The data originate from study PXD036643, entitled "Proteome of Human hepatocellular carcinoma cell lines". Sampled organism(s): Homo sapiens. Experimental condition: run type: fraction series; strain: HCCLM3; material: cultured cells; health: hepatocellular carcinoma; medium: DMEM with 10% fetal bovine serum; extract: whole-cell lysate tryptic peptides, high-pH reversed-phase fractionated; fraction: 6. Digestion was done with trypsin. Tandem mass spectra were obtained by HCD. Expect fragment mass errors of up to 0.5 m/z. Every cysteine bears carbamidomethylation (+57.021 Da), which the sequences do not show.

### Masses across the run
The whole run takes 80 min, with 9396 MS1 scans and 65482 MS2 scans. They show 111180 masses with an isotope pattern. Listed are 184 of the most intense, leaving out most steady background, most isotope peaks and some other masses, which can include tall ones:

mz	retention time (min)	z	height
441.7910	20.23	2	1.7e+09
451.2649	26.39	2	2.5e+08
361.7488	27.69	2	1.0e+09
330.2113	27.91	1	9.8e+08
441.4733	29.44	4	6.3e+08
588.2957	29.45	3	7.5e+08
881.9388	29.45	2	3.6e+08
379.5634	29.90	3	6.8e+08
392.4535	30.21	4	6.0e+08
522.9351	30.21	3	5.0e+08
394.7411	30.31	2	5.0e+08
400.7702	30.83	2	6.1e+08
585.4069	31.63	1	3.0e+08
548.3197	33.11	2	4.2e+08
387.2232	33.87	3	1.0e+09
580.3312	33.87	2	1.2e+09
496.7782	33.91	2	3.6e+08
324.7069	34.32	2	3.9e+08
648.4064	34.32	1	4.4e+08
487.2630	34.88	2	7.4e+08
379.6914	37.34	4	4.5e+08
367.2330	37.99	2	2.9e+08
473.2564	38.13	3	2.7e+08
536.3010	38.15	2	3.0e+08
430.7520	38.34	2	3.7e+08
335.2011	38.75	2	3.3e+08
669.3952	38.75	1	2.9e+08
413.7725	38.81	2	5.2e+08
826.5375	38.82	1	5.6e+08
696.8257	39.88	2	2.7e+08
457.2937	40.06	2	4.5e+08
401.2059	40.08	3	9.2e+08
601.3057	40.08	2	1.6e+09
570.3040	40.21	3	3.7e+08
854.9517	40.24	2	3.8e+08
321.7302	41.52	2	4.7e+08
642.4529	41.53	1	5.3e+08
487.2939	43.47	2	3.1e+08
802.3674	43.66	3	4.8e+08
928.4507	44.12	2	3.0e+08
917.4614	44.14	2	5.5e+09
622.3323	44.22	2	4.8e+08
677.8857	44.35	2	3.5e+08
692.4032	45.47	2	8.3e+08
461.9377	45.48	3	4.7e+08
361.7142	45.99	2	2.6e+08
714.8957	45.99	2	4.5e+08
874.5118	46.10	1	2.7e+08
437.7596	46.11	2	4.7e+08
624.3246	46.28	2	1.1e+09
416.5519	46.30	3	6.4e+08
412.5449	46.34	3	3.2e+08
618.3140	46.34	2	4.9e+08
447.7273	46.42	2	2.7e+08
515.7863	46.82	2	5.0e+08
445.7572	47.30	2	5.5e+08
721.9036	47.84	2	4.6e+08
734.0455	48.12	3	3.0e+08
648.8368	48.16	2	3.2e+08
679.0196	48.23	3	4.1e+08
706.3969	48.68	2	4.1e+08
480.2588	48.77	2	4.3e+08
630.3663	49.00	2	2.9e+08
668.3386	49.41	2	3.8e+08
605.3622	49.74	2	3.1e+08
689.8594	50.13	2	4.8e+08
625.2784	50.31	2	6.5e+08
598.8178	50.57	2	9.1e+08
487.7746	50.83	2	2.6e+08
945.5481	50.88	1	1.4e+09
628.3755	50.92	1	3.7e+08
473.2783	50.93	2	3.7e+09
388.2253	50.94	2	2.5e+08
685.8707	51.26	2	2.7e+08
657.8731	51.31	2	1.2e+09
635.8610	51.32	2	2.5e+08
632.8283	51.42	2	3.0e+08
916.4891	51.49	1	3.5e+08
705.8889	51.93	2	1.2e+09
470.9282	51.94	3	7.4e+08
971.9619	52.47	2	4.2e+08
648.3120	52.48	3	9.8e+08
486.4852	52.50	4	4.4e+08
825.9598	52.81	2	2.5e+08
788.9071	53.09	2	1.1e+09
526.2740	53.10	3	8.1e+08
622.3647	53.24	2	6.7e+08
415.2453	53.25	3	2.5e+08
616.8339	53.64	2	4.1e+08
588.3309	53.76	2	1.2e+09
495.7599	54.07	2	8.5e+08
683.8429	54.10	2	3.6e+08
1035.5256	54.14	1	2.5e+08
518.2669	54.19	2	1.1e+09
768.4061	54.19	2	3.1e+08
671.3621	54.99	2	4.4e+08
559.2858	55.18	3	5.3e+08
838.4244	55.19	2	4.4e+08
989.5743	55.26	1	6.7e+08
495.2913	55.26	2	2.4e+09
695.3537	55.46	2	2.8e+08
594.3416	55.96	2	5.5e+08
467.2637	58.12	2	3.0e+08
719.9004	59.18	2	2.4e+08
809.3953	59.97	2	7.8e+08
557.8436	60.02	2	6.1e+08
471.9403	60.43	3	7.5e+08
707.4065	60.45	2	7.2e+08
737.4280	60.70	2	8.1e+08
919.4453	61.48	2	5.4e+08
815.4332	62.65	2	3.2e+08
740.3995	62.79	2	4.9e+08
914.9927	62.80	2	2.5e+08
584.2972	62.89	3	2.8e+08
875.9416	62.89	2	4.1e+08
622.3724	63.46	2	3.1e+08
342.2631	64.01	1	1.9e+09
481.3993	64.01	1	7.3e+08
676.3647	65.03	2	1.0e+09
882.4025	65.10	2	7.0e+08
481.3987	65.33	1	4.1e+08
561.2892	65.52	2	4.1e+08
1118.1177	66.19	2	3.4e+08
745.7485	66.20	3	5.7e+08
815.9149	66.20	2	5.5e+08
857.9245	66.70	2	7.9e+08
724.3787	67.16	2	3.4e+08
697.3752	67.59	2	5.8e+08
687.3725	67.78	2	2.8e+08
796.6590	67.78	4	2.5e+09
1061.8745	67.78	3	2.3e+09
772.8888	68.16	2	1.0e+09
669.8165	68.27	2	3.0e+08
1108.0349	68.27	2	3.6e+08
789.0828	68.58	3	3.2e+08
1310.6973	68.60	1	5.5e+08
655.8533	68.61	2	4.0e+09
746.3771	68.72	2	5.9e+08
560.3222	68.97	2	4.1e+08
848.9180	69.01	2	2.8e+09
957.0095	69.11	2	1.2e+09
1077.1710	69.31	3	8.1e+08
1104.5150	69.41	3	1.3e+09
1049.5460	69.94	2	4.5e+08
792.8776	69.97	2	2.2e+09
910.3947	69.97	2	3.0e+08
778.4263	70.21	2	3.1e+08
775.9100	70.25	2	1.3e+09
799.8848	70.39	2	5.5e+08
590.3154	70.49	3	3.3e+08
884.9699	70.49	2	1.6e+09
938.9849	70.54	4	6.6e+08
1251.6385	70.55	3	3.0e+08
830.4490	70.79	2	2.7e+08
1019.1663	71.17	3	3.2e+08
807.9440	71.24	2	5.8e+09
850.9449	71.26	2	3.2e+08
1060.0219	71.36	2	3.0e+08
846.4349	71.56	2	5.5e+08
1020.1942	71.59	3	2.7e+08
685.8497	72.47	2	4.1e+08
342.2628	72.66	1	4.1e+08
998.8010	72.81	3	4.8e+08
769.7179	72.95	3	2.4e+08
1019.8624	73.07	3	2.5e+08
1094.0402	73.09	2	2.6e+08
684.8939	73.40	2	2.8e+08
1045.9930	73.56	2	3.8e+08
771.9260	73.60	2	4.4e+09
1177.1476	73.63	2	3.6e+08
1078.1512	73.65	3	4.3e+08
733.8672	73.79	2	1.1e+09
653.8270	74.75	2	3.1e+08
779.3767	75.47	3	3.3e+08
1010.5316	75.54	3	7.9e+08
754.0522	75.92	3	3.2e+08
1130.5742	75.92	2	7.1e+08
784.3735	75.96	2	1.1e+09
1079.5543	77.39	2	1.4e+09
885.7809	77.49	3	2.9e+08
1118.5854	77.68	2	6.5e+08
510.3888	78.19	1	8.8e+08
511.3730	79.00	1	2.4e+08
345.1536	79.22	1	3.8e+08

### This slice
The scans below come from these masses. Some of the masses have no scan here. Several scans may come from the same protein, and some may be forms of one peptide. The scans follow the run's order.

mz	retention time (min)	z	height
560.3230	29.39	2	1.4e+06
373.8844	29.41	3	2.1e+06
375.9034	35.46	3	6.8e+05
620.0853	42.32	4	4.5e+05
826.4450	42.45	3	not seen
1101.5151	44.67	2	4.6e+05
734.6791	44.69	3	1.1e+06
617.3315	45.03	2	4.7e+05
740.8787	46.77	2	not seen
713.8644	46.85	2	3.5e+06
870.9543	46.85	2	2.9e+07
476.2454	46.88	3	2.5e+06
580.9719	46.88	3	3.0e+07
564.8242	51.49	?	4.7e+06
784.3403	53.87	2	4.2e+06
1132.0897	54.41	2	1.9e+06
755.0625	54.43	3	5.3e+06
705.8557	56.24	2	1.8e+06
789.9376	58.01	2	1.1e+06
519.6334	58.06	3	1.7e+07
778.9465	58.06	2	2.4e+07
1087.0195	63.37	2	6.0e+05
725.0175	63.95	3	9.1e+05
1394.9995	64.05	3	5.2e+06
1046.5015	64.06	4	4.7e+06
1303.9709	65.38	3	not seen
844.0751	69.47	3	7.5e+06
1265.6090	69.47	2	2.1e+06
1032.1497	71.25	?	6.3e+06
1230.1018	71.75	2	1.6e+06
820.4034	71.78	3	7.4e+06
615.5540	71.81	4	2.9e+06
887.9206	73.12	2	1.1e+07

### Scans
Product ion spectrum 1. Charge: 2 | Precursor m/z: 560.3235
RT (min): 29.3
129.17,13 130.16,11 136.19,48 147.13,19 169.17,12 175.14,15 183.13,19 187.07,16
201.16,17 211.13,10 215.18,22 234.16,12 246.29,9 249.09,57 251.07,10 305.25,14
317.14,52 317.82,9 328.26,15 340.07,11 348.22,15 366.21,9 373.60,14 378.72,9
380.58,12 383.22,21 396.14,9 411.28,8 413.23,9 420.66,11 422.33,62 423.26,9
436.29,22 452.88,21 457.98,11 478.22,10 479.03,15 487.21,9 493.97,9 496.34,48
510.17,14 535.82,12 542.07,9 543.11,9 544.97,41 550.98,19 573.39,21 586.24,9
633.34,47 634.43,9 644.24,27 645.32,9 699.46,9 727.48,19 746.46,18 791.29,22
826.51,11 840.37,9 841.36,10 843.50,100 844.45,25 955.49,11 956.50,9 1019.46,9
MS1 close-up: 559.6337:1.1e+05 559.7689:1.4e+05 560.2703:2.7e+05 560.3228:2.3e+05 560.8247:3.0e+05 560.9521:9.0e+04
Ions assigned: 175.14 y1, 246.29 y2, 383.22 y3, 496.34 y4, 633.34 y5, 317.14 y5^2, 746.46 y6, 843.50 y7, 422.33 y7^2, 479.03 y8^2, 487.21 b4, 366.21 y3-NH3, 826.51 y7-NH3, 249.09 a2, 634.43 y5 M+1, 844.45 y7 M+1
Putative peptide: YIPLHLHAR [firm]
Protein: Pseudouridylate synthase RPUSD4, mitochondrial (RPUSD4, Q96CM3)

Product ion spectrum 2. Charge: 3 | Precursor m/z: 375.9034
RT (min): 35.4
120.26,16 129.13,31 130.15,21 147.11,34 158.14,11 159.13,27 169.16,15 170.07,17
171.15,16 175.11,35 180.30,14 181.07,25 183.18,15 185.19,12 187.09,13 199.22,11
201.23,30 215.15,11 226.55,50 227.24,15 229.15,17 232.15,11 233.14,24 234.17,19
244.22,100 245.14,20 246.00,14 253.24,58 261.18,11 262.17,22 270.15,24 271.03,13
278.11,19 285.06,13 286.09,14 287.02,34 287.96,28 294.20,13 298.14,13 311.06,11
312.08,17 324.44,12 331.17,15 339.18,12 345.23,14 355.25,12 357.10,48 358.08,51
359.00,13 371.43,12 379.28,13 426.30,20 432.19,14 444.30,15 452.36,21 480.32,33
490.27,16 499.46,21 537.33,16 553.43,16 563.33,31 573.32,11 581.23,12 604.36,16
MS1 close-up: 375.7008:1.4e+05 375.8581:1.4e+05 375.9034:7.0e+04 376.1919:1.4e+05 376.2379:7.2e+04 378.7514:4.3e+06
Ions assigned: 147.11 y1, 244.22 y2, 331.17 y3, 444.30 y4, 287.02 y5^2, 499.46 y9^2, 339.18 b3, 129.13 y1-H2O
Putative peptide: KPIQSKLSPK [firm]
Protein: Fibrous sheath-interacting protein 2 (FSIP2, Q5CZC0)

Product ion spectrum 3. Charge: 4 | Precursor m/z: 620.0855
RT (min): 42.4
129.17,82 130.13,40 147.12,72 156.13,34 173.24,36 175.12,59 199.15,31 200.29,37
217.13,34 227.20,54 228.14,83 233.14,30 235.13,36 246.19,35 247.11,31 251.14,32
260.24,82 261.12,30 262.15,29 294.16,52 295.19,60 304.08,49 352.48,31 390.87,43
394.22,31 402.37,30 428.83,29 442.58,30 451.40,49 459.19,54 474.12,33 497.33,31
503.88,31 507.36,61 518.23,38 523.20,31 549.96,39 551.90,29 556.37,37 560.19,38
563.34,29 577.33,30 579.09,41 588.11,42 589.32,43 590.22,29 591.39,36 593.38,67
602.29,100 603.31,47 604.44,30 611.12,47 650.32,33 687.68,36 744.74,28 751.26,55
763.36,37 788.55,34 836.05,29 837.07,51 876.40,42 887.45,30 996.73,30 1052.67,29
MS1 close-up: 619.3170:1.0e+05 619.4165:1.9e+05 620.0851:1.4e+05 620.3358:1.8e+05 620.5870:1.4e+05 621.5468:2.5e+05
Ions assigned: 147.12 y1, 260.24 y2, 563.34 y5, 650.32 y6, 763.36 y7, 876.40 y8, 228.14 b2, 556.37 b5, 593.38 b10^2
Putative peptide: VQSLQLHHELHAAHLLSSTDLK [firm]
Protein: DENN domain-containing protein 3 (DENND3, A2RUS2)

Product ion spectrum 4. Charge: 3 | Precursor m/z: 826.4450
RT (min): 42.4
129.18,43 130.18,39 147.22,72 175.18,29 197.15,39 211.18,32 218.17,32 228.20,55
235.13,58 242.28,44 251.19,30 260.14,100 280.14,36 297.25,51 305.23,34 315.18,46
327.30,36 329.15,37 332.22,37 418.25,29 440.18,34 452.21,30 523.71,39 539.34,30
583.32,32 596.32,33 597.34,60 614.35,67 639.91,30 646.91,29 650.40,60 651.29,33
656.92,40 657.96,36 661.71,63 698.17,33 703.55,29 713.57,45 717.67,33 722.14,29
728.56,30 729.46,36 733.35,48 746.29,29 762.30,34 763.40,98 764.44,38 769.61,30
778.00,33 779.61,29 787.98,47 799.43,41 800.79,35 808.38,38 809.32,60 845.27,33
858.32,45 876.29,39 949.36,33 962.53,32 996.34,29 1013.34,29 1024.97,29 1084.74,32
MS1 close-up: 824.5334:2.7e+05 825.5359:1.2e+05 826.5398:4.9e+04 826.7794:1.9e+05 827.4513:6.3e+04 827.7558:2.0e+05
Same neutral mass as scan 3, in a different charge state and at about the same time. The peaks in common include scan 3's b2, y1, y2, y6 and y7.
Ions assigned: 147.22 y1, 260.14 y2, 650.40 y6, 763.40 y7, 1084.74 y10, 646.91 y12^2, 703.55 y13^2, 722.14 y19^3, 228.20 b2, 315.18 b3, 858.32 b15^2, 539.34 b5-NH3, 651.29 y6 M+1, 764.44 y7 M+1
Putative peptide: VQSLQLHHELHAAHLLSSTDLK [firm]
Protein: DENN domain-containing protein 3 (DENND3, A2RUS2)

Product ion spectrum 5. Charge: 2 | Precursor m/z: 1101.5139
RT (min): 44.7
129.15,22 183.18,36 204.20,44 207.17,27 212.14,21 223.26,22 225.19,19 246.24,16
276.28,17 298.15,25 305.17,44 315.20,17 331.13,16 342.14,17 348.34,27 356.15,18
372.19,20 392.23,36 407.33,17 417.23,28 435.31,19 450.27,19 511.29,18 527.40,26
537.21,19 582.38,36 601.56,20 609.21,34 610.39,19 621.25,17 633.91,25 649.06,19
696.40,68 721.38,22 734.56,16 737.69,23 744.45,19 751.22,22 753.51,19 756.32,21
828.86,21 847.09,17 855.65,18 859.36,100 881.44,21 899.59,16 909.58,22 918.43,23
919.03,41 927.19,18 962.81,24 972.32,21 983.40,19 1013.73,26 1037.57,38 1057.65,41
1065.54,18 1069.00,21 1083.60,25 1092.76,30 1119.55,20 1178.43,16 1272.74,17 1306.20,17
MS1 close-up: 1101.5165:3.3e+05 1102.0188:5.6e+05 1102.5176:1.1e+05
Ions assigned: 204.20 y2, 305.17 y3, 392.23 y4, 609.21 y6, 696.40 y7, 859.36 y8, 1119.55 y10, 582.38 b5, 1083.60 b10, 129.15 y1-H2O, 1065.54 b10-H2O, 207.17 a2, 417.23 a4, 1092.76 precursor-H2O^2
Putative peptide: FSPIHSTGQQFIYSGCSTGK [good]
Protein: DDB1- and CUL4-associated factor 11 (DCAF11, Q8TEB1)

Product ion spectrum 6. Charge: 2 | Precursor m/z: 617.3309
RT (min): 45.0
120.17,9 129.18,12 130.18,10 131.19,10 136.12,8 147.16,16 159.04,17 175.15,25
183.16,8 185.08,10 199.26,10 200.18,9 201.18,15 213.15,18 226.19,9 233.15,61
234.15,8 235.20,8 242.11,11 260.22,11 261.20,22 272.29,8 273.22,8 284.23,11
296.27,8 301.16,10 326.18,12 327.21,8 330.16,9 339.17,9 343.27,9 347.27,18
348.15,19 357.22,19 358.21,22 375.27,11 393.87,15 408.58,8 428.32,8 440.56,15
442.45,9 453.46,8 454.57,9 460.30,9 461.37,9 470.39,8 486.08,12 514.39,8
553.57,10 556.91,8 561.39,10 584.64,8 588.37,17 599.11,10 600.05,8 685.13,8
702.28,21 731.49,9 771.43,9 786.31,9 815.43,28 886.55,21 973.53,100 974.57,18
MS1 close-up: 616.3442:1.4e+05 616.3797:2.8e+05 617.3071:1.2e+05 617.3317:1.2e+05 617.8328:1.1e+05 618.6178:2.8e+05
Ions assigned: 175.15 y1, 375.27 y3, 588.37 y5, 702.28 y6, 815.43 y7, 886.55 y8, 973.53 y9, 261.20 b2, 348.15 b3, 357.22 y3-H2O, 358.21 y3-NH3, 330.16 b3-H2O, 514.39 b5-H2O, 233.15 a2, 974.57 y9 M+1
Putative peptide: FISALNNVAER [firm]
Protein: DNA helicase MCM8 (MCM8, Q9UJA3)

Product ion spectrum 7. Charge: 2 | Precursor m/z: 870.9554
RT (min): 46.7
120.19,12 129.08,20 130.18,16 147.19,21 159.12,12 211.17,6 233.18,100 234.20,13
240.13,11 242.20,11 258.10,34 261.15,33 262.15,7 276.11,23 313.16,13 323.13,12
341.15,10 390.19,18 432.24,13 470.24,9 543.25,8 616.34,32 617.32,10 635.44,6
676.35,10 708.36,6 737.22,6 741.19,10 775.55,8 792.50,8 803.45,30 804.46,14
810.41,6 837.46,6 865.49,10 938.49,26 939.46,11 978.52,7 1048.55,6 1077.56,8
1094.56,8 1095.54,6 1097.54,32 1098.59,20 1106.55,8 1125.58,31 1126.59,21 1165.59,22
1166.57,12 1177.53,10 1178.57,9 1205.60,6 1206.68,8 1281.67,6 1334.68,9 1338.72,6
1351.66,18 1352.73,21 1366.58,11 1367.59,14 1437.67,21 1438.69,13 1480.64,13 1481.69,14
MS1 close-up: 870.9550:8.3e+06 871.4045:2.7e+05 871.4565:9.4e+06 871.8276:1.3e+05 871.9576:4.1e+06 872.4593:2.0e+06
Ions assigned: 147.19 y1, 276.11 y2, 432.24 y4, 616.34 y6, 938.49 y9, 470.24 y9^2, 1094.56 y10, 1165.59 y11, 1351.66 y12, 676.35 y12^2, 1480.64 y13, 741.19 y13^2, 261.15 b2, 390.19 b3, 803.45 b6, 1125.58 b9, 1366.58 b12, 129.08 y1-H2O, 258.10 y2-H2O, 1077.56 y10-NH3, 1334.68 y12-NH3, 1205.60 b10-NH3, 233.18 a2, 1097.54 a9, 1281.67 a11, 1338.72 a12, 159.12 Imm-W, 617.32 y6 M+1, 804.46 b6 M+1, 939.46 y9 M+1, 1095.54 y10 M+1, 1126.59 b9 M+1, 1166.57 y11 M+1, 1481.69 y13 M+1
Putative peptide: FIEWARPPQPSGVEK [firm]
Protein: Sulfotransferase 1C2 (SULT1C2, O00338)

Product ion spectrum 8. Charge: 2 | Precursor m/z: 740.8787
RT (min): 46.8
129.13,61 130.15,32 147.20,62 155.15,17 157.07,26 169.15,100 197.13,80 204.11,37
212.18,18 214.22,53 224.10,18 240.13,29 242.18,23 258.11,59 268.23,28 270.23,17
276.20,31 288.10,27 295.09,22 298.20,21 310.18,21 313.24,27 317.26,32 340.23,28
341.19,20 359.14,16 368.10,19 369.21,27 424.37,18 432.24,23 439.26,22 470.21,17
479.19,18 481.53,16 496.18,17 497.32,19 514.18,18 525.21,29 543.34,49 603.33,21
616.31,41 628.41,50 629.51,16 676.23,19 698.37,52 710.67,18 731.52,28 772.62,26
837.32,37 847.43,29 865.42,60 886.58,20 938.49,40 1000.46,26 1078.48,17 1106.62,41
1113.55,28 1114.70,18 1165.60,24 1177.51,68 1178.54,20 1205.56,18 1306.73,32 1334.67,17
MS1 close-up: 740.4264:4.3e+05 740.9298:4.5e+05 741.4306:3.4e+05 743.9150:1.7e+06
Compared with scan 7, the neutral mass is about 260.15 Da lighter. Shared peaks include scan 7's y1, y2, y4, y6, y9 and y11. Moved by the same mass: scan 7's b6 to 543.34 (b4 here), b9 to 865.42 (b7 here), b12 to 1106.62 (b10 here).
Ions assigned: 147.20 y1, 276.20 y2, 432.24 y4, 616.31 y6, 938.49 y9, 1165.60 y11, 543.34 b4, 865.42 b7, 1106.62 b10, 1205.56 b11, 603.33 b11^2, 1334.67 b12, 129.13 y1-H2O, 298.20 b2-H2O, 369.21 b3-H2O, 847.43 b7-H2O, 288.10 a2, 359.14 a3
Putative peptide: EWARPPQPSGVEK [firm]
Protein: Sulfotransferase 1C2 (SULT1C2, O00338)

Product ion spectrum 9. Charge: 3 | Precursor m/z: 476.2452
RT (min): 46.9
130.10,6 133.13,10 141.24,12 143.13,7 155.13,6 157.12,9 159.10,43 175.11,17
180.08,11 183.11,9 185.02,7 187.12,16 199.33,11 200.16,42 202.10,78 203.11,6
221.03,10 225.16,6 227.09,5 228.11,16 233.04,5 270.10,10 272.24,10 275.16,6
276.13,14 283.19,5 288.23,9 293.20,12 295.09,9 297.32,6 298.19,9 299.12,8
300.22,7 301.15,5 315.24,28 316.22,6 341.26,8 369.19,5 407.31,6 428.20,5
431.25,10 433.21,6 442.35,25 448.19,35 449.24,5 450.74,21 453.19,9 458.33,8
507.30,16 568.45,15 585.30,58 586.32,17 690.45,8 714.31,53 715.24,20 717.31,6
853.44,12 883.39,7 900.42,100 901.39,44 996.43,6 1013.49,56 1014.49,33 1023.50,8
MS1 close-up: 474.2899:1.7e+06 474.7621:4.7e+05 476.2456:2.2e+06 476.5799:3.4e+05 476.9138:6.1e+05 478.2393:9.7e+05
Ions assigned: 175.11 y1, 288.23 y2, 448.19 y3, 585.30 y4, 293.20 y4^2, 714.31 y5, 900.42 y6, 450.74 y6^2, 1013.49 y7, 507.30 y7^2, 187.12 b2, 157.12 y1-H2O, 270.10 y2-H2O, 431.25 y3-NH3, 883.39 y6-NH3, 996.43 y7-NH3, 283.19 b3-H2O, 159.10 Imm-W, 449.24 y3 M+1, 586.32 y4 M+1, 715.24 y5 M+1, 901.39 y6 M+1, 1014.49 y7 M+1
Putative peptide: VSNILWEHCIR [firm]
Protein: Syndetin (VPS50, Q96JG6)

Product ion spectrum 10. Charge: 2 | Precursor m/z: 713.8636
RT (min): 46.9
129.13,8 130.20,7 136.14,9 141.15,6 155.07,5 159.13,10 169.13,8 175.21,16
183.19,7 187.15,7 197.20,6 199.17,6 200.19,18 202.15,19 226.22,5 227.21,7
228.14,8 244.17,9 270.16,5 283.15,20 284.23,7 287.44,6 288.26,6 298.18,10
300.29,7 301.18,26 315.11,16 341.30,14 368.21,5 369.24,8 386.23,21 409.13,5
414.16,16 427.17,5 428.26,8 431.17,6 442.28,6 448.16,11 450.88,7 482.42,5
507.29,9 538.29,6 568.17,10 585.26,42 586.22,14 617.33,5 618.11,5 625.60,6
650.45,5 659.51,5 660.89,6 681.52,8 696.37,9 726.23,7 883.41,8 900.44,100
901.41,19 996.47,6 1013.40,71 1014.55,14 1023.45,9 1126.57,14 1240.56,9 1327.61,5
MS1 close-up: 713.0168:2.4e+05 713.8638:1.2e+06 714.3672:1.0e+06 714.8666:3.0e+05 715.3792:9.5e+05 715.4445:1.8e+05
Same neutral mass as scan 9, at another charge and at about the same time. Shared peaks include that scan's y1, y2, y3, y4, y6, y6^2, y7 and y7^2.
Ions assigned: 175.21 y1, 288.26 y2, 448.16 y3, 585.26 y4, 900.44 y6, 450.88 y6^2, 1013.40 y7, 507.29 y7^2, 1126.57 y8, 1240.56 y9, 1327.61 y10, 187.15 b2, 301.18 b3, 414.16 b4, 270.16 y2-H2O, 431.17 y3-NH3, 568.17 y4-NH3, 883.41 y6-NH3, 996.47 y7-NH3, 169.13 b2-H2O, 283.15 b3-H2O, 696.37 b6-NH3, 386.23 a4, 586.22 y4 M+1, 901.41 y6 M+1, 1014.55 y7 M+1
Putative peptide: VSNILWEHCIR [firm]
Protein: Syndetin (VPS50, Q96JG6)

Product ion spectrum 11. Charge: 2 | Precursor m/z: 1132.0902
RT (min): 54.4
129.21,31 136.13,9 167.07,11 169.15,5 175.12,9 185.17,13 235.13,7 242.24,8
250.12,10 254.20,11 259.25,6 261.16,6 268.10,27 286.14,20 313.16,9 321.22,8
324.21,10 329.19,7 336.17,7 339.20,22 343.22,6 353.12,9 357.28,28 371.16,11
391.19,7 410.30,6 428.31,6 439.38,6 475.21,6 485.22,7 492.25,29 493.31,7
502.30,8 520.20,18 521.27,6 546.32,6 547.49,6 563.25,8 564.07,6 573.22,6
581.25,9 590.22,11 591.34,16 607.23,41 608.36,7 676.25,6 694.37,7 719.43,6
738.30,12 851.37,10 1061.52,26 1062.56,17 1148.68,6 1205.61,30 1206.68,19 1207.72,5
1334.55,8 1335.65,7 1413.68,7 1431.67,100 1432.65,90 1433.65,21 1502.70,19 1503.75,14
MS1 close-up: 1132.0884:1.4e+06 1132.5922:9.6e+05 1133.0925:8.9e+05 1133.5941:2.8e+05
Ions assigned: 175.12 y1, 439.38 y3, 607.23 y5, 738.30 y6, 851.37 y7, 1061.52 y9, 1148.68 y10, 1205.61 y11, 1334.55 y12, 1431.67 y13, 1502.70 y14, 242.24 b2, 339.20 b3, 492.25 y4-H2O, 590.22 y5-NH3, 1413.68 y13-H2O, 321.22 b3-H2O, 581.25 b6-NH3, 136.13 Imm-Y, 493.31 y4-H2O M+1, 608.36 y5 M+1, 1062.56 y9 M+1, 1206.68 y11 M+1, 1335.65 y12 M+1, 1432.65 y13 M+1, 1503.75 y14 M+1
Putative peptide: LKPSTAYAPEGSPILMPAYTR [firm]
Protein: Oxaloacetate tautomerase FAHD1, mitochondrial (FAHD1, Q6P587)

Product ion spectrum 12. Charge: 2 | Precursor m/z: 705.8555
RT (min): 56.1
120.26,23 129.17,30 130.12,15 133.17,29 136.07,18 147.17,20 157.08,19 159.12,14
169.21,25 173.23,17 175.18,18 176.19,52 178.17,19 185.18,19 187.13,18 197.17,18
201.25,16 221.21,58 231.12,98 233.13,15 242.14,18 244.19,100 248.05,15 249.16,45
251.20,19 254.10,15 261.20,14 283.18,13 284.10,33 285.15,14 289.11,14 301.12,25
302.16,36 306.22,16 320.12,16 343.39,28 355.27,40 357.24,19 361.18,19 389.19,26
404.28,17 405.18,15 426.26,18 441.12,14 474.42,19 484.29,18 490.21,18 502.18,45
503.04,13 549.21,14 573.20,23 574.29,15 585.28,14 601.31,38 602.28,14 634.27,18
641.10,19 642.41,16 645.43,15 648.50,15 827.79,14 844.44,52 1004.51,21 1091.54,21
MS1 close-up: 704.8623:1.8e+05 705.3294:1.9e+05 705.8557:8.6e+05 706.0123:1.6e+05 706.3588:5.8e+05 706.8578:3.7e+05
Ions assigned: 147.17 y1, 244.19 y2, 343.39 y3, 490.21 y4, 648.50 y6, 844.44 y8, 1004.51 y9, 1091.54 y10, 249.16 b2, 320.12 b3, 129.17 y1-H2O, 231.12 b2-H2O, 302.16 b3-H2O, 389.19 b4-H2O, 549.21 b5-H2O, 221.21 a2
Putative peptide: FTASCPVSAFVPK [firm]
Protein: Oxaloacetate tautomerase FAHD1, mitochondrial (FAHD1, Q6P587)

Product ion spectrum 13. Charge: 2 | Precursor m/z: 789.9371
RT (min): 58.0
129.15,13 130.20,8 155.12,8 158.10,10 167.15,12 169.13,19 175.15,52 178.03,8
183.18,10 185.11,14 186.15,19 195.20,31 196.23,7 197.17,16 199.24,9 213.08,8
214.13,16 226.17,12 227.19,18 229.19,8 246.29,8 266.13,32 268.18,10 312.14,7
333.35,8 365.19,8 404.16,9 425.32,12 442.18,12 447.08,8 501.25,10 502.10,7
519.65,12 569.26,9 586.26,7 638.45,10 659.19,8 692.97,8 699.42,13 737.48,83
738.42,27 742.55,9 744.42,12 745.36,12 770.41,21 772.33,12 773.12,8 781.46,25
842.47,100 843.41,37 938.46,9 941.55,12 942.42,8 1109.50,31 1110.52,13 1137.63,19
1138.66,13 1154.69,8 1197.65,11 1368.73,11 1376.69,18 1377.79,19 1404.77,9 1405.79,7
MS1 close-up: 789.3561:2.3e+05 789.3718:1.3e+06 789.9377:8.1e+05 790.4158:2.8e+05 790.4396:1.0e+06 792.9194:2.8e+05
Ions assigned: 175.15 y1, 246.29 y2, 442.18 y4, 638.45 y6, 737.48 y7, 692.97 y13^2, 195.20 b2, 266.13 b3, 365.19 b4, 842.47 b8, 941.55 b9, 1137.63 b11, 1404.77 b14, 158.10 y1-NH3, 229.19 y2-NH3, 425.32 y4-NH3, 1197.65 y11-NH3, 167.15 a2, 738.42 y7 M+1, 843.41 b8 M+1, 942.42 b9 M+1, 1138.66 b11 M+1, 1405.79 b14 M+1
Putative peptide: GHAVNLLDVPVPVAR, carrying a sodium ion in place of a proton (+21.982 Da) at an undetermined site [good]
Protein: Dynamin-1-like protein (DNM1L, O00429)

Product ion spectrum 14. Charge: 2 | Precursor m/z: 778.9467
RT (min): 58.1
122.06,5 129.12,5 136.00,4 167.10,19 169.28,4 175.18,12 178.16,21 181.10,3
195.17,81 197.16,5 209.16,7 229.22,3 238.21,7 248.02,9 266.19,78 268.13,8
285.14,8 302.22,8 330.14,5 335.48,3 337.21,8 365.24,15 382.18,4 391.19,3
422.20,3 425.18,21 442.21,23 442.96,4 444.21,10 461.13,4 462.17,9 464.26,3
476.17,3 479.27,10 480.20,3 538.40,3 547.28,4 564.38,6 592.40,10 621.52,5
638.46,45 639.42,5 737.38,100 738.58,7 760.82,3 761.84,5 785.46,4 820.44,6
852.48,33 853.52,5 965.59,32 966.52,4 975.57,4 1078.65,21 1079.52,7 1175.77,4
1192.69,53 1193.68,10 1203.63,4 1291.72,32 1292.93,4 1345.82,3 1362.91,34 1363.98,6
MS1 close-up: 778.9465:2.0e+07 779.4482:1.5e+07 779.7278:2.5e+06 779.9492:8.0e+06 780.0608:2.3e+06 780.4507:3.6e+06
Relative to scan 13, this peptide measures about 21.98 Da lighter. Recurring here: scan 13's b2, b3, b4, y1, y4, y6 and y7. Moved by the same mass: that scan's b8 to 820.44.
Ions assigned: 175.18 y1, 442.21 y4, 638.46 y6, 737.38 y7, 852.48 y8, 965.59 y9, 1078.65 y10, 1192.69 y11, 1291.72 y12, 1362.91 y13, 195.17 b2, 266.19 b3, 365.24 b4, 479.27 b5, 592.40 b6, 820.44 b8, 229.22 y2-NH3, 1175.77 y11-NH3, 1345.82 y13-NH3, 248.02 b3-H2O, 461.13 b5-H2O, 462.17 b5-NH3, 167.10 a2, 238.21 a3, 337.21 a4, 564.38 a6, 480.20 b5 M+1, 639.42 y6 M+1, 853.52 y8 M+1, 966.52 y9 M+1, 1079.52 y10 M+1, 1193.68 y11 M+1, 1363.98 y13 M+1
Putative peptide: GHAVNLLDVPVPVAR [firm]
Protein: Dynamin-1-like protein (DNM1L, O00429)

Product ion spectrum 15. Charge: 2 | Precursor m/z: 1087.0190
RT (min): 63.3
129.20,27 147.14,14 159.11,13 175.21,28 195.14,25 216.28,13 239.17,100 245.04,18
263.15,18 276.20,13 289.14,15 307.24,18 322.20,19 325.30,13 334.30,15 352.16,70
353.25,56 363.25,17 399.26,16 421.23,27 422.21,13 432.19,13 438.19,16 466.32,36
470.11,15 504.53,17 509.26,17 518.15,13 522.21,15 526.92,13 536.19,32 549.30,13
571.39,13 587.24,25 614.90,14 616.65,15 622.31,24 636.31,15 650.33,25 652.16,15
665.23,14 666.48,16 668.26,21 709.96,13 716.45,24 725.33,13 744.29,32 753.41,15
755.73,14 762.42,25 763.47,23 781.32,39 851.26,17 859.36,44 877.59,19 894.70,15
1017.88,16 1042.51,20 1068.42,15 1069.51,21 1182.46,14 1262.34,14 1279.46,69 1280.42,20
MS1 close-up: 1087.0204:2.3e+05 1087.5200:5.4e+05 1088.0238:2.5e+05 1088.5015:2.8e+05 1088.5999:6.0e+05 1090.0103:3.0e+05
Ions assigned: 147.14 y1, 307.24 y2, 536.19 y4, 665.23 y5, 851.26 y6, 1182.46 y9, 1279.46 y10, 239.17 b2, 352.16 b3, 668.26 b6, 781.32 b7, 289.14 y2-H2O, 518.15 y4-H2O, 744.29 y12-H2O^2, 421.23 b4-H2O, 522.21 b5-H2O, 650.33 b6-H2O, 753.41 a7 or y12^2, 159.11 Imm-W, 1280.42 y10 M+1
Putative peptide: THLSTQLLPPSFWENN(deam)CK [tentative] / THLSTQLLPPSFWEN(deam)NCK [speculative]
Too few site-determining ions to place the modification firmly.
Protein: Sulfotransferase 1C2 (SULT1C2, O00338)

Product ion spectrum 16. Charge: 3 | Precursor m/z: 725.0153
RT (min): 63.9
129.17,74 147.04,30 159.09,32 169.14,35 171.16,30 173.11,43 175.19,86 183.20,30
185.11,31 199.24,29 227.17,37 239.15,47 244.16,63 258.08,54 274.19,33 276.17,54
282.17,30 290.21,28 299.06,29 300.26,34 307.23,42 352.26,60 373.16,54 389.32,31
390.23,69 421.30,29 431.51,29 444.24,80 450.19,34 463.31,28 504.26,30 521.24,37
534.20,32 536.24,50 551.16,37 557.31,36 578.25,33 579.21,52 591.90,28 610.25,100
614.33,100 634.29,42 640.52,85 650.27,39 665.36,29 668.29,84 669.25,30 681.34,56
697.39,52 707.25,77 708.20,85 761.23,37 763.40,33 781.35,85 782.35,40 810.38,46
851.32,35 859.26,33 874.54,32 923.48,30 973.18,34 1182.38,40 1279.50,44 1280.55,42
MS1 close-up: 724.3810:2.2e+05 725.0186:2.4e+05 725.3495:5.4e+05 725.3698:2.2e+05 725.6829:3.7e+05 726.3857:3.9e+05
Ions assigned: 147.04 y1, 307.23 y2, 536.24 y4, 665.36 y5, 851.32 y6, 1182.38 y9, 591.90 y9^2, 1279.50 y10, 640.52 y10^2, 239.15 b2, 352.26 b3, 668.29 b6, 781.35 b7, 290.21 y2-NH3, 763.40 b7-H2O, 421.30 y3 or b4-H2O, 159.09 Imm-W, 669.25 b6 M+1, 782.35 b7 M+1, 1280.55 y10 M+1
Putative peptide: THLSTQLLPPSFWEN(deam)NCK [tentative] / THLSTQLLPPSFWENN(deam)CK [tentative]
Too few site-determining ions to place the modification firmly.
Protein: Sulfotransferase 1C2 (SULT1C2, O00338)

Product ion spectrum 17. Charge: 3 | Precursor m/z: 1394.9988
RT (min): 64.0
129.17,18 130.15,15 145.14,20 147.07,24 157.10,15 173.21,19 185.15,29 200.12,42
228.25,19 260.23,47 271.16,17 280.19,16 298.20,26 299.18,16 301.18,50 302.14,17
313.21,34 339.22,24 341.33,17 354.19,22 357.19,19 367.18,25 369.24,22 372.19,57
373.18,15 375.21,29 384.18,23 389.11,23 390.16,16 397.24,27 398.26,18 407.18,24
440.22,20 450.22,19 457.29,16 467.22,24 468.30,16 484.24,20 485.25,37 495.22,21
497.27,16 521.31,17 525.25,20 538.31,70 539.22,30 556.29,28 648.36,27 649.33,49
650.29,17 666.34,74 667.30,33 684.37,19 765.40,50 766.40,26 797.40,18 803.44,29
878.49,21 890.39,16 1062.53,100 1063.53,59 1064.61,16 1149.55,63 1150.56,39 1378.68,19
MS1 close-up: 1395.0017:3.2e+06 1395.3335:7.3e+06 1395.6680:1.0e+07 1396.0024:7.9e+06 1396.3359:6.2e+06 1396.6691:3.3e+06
Ions assigned: 147.07 y1, 260.23 y2, 375.21 y3, 538.31 y4, 666.34 y5, 765.40 y6, 878.49 y7, 1062.53 y9, 1149.55 y10, 1378.68 y12, 173.21 b2, 301.18 b3, 372.19 b4, 485.25 b5, 556.29 b6, 684.37 b7, 797.40 b8, 129.17 y1-H2O, 357.19 y3-H2O, 648.36 y5-H2O, 649.33 y5-NH3, 354.19 b4-H2O, 467.22 b5-H2O, 145.14 a2, 457.29 a5, 373.18 b4 M+1, 650.29 y5-NH3 M+1, 667.30 y5 M+1, 766.40 y6 M+1, 1063.53 y9 M+1, 1150.56 y10 M+1
Putative peptide: TAQALAQLAAQHSQSGSTTTSSWDMGSTTQSPSLVQYDLK [good]
Protein: Ubiquitin-associated protein 2-like (UBAP2L, Q14157)

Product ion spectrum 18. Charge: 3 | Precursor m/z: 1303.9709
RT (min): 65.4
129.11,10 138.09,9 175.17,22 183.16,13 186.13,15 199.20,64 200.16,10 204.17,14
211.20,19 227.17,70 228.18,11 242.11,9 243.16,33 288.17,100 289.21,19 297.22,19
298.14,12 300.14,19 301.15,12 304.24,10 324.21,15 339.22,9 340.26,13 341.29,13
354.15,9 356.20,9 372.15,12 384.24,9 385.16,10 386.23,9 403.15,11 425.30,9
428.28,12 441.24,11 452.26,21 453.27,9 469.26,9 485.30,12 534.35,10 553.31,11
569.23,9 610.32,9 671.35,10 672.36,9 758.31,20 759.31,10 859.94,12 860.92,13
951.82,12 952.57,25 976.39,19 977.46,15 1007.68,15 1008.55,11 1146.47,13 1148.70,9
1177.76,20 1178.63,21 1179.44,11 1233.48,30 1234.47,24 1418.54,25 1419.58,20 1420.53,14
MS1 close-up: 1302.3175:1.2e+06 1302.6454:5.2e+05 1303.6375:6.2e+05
Ions assigned: 175.17 y1, 288.17 y2, 403.15 y3, 534.35 y4, 671.35 y5, 758.31 y6, 976.39 y8, 1146.47 y10, 1233.48 y11, 1418.54 y13, 859.94 y15^2, 1177.76 y21^2, 227.17 b2, 340.26 b3, 469.26 b4, 385.16 y3-H2O, 199.20 a2, 441.24 a4, 759.31 y6 M+1, 977.46 y8 M+1, 1234.47 y11 M+1, 1419.58 y13 M+1
Putative peptide: LLLEGQGESGGGSLGAQPLLQPSHYGQSGISMSHMDLR at M+2 [good]
Protein: Signal transducer and activator of transcription 6 (STAT6, P42226)

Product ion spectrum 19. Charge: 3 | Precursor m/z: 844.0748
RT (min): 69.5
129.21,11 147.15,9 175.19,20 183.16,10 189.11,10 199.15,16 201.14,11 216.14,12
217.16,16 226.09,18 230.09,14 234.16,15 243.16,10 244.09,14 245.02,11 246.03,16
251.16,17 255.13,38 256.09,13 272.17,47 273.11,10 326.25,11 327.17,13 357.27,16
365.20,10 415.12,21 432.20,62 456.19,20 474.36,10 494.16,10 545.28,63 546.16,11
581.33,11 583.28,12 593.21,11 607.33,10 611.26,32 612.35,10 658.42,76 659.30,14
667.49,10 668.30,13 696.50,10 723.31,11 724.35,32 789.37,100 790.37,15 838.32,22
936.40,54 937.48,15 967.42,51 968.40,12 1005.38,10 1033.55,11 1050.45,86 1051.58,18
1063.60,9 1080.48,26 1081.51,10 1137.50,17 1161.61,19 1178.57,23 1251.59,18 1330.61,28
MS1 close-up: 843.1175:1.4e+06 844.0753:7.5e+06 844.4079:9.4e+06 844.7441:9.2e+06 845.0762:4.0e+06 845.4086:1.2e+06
Ions assigned: 175.19 y1, 272.17 y2, 432.20 y3, 545.28 y4, 658.42 y5, 789.37 y6, 936.40 y7, 1050.45 y8, 1178.57 y9, 217.16 b2, 611.26 b6, 724.35 b7, 967.42 b9, 1080.48 b10, 1137.50 b11, 1251.59 b12, 255.13 y2-NH3, 415.12 y3-NH3, 199.15 b2-H2O, 456.19 b5-H2O, 593.21 b6-H2O, 189.11 a2, 246.03 a3, 583.28 a6, 546.16 y4 M+1, 612.35 b6 M+1, 659.30 y5 M+1, 790.37 y6 M+1, 937.48 y7 M+1, 968.40 b9 M+1, 1051.58 y8 M+1, 1081.51 b10 M+1
Putative peptide: DTGTVHLNELGNTQNFMLLCPR [firm]
Protein: Pre-rRNA-processing protein TSR1 homolog (TSR1, Q2NL82)

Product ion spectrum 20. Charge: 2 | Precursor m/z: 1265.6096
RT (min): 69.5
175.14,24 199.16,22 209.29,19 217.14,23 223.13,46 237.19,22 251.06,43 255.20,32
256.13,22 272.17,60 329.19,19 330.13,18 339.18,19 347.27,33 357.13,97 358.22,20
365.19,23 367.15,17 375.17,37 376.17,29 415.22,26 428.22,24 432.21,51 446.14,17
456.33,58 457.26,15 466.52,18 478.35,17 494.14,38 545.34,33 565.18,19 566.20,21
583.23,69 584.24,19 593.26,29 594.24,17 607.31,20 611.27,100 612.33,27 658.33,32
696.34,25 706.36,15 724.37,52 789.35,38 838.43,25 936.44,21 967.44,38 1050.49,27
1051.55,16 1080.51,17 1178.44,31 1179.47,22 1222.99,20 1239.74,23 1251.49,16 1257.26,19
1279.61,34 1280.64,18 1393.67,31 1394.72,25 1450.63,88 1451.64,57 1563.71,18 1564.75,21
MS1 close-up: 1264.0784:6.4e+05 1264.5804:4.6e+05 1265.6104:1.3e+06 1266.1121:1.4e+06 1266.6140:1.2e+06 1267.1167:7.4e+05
Same neutral mass as scan 19, in a different charge state and at about the same time. The peaks in common include that scan's y2, y3, y4, y5, y6, y7, y8 and y9.
Ions assigned: 175.14 y1, 272.17 y2, 432.21 y3, 545.34 y4, 658.33 y5, 789.35 y6, 936.44 y7, 1050.49 y8, 1178.44 y9, 1279.61 y10, 1393.67 y11, 1450.63 y12, 1563.71 y13, 217.14 b2, 375.17 b4, 611.27 b6, 724.37 b7, 838.43 b8, 967.44 b9, 1080.51 b10, 1251.49 b12, 415.22 y3-NH3, 199.16 b2-H2O, 357.13 b4-H2O, 593.26 b6-H2O, 706.36 b7-H2O, 446.14 a5, 583.23 a6, 696.34 a7, 358.22 b4-H2O M+1, 612.33 b6 M+1, 1051.55 y8 M+1, 1179.47 y9 M+1, 1280.64 y10 M+1, 1394.72 y11 M+1, 1451.64 y12 M+1, 1564.75 y13 M+1
Putative peptide: DTGTVHLNELGNTQNFMLLCPR [firm]
Protein: Pre-rRNA-processing protein TSR1 homolog (TSR1, Q2NL82)

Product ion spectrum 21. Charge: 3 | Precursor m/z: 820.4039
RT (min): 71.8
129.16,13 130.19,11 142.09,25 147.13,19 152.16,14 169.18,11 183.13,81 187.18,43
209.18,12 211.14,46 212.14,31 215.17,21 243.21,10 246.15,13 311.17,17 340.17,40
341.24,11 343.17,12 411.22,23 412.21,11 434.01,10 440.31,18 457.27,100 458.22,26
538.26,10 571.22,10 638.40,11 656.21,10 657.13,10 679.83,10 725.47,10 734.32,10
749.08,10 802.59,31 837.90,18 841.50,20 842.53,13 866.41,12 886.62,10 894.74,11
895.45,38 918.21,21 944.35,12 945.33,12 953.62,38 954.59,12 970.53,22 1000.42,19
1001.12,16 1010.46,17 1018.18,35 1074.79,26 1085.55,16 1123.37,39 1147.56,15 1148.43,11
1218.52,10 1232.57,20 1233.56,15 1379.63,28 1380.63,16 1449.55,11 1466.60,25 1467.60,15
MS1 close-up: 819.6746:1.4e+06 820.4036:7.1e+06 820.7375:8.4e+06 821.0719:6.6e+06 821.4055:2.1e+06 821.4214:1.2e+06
Ions assigned: 147.13 y1, 246.15 y2, 457.27 y4, 841.50 y7, 970.53 y8, 1085.55 y9, 1232.57 y10, 1379.63 y11, 1466.60 y12, 734.32 y12^2, 802.59 y13^2, 837.90 y14^2, 918.21 y15^2, 953.62 y16^2, 1018.18 y17^2, 1074.79 y18^2, 1123.37 y19^2, 749.08 y19^3, 215.17 b2, 866.41 b15^2, 129.16 y1-H2O, 343.17 y3-NH3, 187.18 a2, 944.35 b16^2 or y16-H2O^2, 458.22 y4 M+1, 842.53 y7 M+1, 1233.56 y10 M+1, 1380.63 y11 M+1, 1467.60 y12 M+1
Putative peptide: LTPLEACAHSFFDELRDPNVK [firm]
Protein: Glycogen synthase kinase-3 beta (GSK3B, P49841)

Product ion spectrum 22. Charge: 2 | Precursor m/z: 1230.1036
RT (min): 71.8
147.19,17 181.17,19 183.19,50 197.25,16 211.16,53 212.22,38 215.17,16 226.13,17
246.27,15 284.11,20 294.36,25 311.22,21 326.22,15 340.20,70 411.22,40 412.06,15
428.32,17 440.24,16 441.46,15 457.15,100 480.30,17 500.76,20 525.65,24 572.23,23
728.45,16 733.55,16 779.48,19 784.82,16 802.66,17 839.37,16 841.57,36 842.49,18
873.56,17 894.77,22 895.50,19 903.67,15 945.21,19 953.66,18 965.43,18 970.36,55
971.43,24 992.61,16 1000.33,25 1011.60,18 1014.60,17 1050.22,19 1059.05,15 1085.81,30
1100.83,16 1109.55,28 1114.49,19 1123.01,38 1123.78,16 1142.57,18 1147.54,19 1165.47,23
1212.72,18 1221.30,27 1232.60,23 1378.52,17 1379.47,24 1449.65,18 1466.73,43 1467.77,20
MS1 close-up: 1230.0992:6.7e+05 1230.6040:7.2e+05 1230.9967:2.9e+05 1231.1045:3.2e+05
Same neutral mass as scan 21, at another charge and at about the same time. Recurring here: that scan's y7, y8, y9, y10, y11, y12, y13^2 and y19^2.
Ions assigned: 147.19 y1, 246.27 y2, 457.15 y4, 572.23 y5, 728.45 y6, 841.57 y7, 970.36 y8, 1085.81 y9, 1232.60 y10, 1379.47 y11, 1466.73 y12, 802.66 y13^2, 1123.01 y19^2, 215.17 b2, 440.24 y4-NH3, 1449.65 y12-NH3, 197.25 b2-H2O, 284.11 a3, 965.43 a9, 953.66 y16^2 or y8-NH3, 1221.30 precursor-H2O^2, 842.49 y7 M+1, 971.43 y8 M+1, 1467.77 y12 M+1
Putative peptide: LTPLEACAHSFFDELRDPNVK [firm]
Protein: Glycogen synthase kinase-3 beta (GSK3B, P49841)

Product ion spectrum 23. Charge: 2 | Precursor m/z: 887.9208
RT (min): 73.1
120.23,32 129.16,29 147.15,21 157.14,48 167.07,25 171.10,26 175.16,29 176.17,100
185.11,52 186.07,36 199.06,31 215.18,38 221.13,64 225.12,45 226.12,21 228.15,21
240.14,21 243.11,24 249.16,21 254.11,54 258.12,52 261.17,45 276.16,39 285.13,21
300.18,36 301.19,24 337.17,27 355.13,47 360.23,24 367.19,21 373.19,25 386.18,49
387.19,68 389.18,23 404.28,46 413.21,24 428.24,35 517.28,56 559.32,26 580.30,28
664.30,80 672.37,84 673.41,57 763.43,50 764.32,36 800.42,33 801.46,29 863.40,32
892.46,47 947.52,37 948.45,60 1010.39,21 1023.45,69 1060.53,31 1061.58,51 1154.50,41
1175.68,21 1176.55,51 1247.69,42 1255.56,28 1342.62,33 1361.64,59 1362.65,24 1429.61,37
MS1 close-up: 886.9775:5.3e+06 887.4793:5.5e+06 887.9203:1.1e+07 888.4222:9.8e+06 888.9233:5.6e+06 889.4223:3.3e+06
Ions assigned: 147.15 y1, 276.16 y2, 404.28 y3, 517.28 y4, 664.30 y5, 763.43 y6, 892.46 y7, 1023.45 y8, 1154.50 y9, 1255.56 y10, 1342.62 y11, 1429.61 y12, 249.16 b2, 129.16 y1-H2O, 221.13 a2
Putative peptide: FTPSSTMMEVFLQEK [firm]
Protein: Ubiquitin-associated protein 2-like (UBAP2L, Q14157)

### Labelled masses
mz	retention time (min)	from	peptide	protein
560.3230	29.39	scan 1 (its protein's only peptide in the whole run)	YIPLHLHAR	RPUSD4 (rests on one peptide)
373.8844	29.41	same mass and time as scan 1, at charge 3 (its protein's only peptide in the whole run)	YIPLHLHAR	RPUSD4 (rests on one peptide)
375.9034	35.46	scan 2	KPIQSKLSPK	FSIP2
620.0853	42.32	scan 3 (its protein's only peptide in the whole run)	VQSLQLHHELHAAHLLSSTDLK	DENND3 (rests on one peptide)
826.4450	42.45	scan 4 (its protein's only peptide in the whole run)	VQSLQLHHELHAAHLLSSTDLK	DENND3 (rests on one peptide)
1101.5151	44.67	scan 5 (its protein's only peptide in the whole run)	FSPIHSTGQQFIYSGCSTGK	DCAF11 (rests on one peptide)
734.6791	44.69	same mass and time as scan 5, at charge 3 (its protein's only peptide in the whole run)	FSPIHSTGQQFIYSGCSTGK	DCAF11 (rests on one peptide)
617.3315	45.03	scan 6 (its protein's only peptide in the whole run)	FISALNNVAER	MCM8 (rests on one peptide)
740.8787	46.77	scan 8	EWARPPQPSGVEK	SULT1C2
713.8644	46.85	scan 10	VSNILWEHCIR	VPS50
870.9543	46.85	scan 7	FIEWARPPQPSGVEK	SULT1C2
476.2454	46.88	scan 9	VSNILWEHCIR	VPS50
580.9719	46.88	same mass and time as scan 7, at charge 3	FIEWARPPQPSGVEK	SULT1C2
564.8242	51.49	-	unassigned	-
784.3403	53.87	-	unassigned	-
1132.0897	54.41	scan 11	LKPSTAYAPEGSPILMPAYTR	FAHD1
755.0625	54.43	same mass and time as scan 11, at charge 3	LKPSTAYAPEGSPILMPAYTR	FAHD1
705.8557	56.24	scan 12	FTASCPVSAFVPK	FAHD1
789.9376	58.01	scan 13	GHAVNLLDVPVPVAR with a sodium ion in place of a proton (+21.982 Da); the site is not settled	DNM1L
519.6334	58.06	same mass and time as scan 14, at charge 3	GHAVNLLDVPVPVAR	DNM1L
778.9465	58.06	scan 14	GHAVNLLDVPVPVAR	DNM1L
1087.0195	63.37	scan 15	THLSTQLLPPSFWENN(deam)CK (site uncertain)	SULT1C2
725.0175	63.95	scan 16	THLSTQLLPPSFWEN(deam)NCK (site uncertain)	SULT1C2
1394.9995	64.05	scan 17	TAQALAQLAAQHSQSGSTTTSSWDMGSTTQSPSLVQYDLK	UBAP2L
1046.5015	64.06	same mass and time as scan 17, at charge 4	TAQALAQLAAQHSQSGSTTTSSWDMGSTTQSPSLVQYDLK	UBAP2L
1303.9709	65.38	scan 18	LLLEGQGESGGGSLGAQPLLQPSHYGQSGISMSHMDLR at M+2	STAT6
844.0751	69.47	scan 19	DTGTVHLNELGNTQNFMLLCPR	TSR1
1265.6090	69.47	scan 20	DTGTVHLNELGNTQNFMLLCPR	TSR1
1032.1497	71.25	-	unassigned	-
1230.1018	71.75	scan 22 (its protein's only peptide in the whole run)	LTPLEACAHSFFDELRDPNVK	GSK3B (rests on one peptide)
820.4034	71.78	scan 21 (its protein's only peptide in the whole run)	LTPLEACAHSFFDELRDPNVK	GSK3B (rests on one peptide)
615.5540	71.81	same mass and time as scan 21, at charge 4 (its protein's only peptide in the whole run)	LTPLEACAHSFFDELRDPNVK	GSK3B (rests on one peptide)
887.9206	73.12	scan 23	FTPSSTMMEVFLQEK	UBAP2L

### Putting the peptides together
- Scans 7, 8, 15 and 16: 3 peptides of Sulfotransferase 1C2 (SULT1C2, O00338). These scans cover residues 82-96 and 108-125 of its 296 residues.
- Scans 11 and 12: 2 peptides of Oxaloacetate tautomerase FAHD1, mitochondrial (FAHD1, Q6P587). These scans cover residues 43-63 and 122-134 of its 221 residues.
- Scans 17 and 23: 2 peptides of Ubiquitin-associated protein 2-like (UBAP2L, Q14157). These scans cover residues 368-407 and 424-438 of its 1087 residues.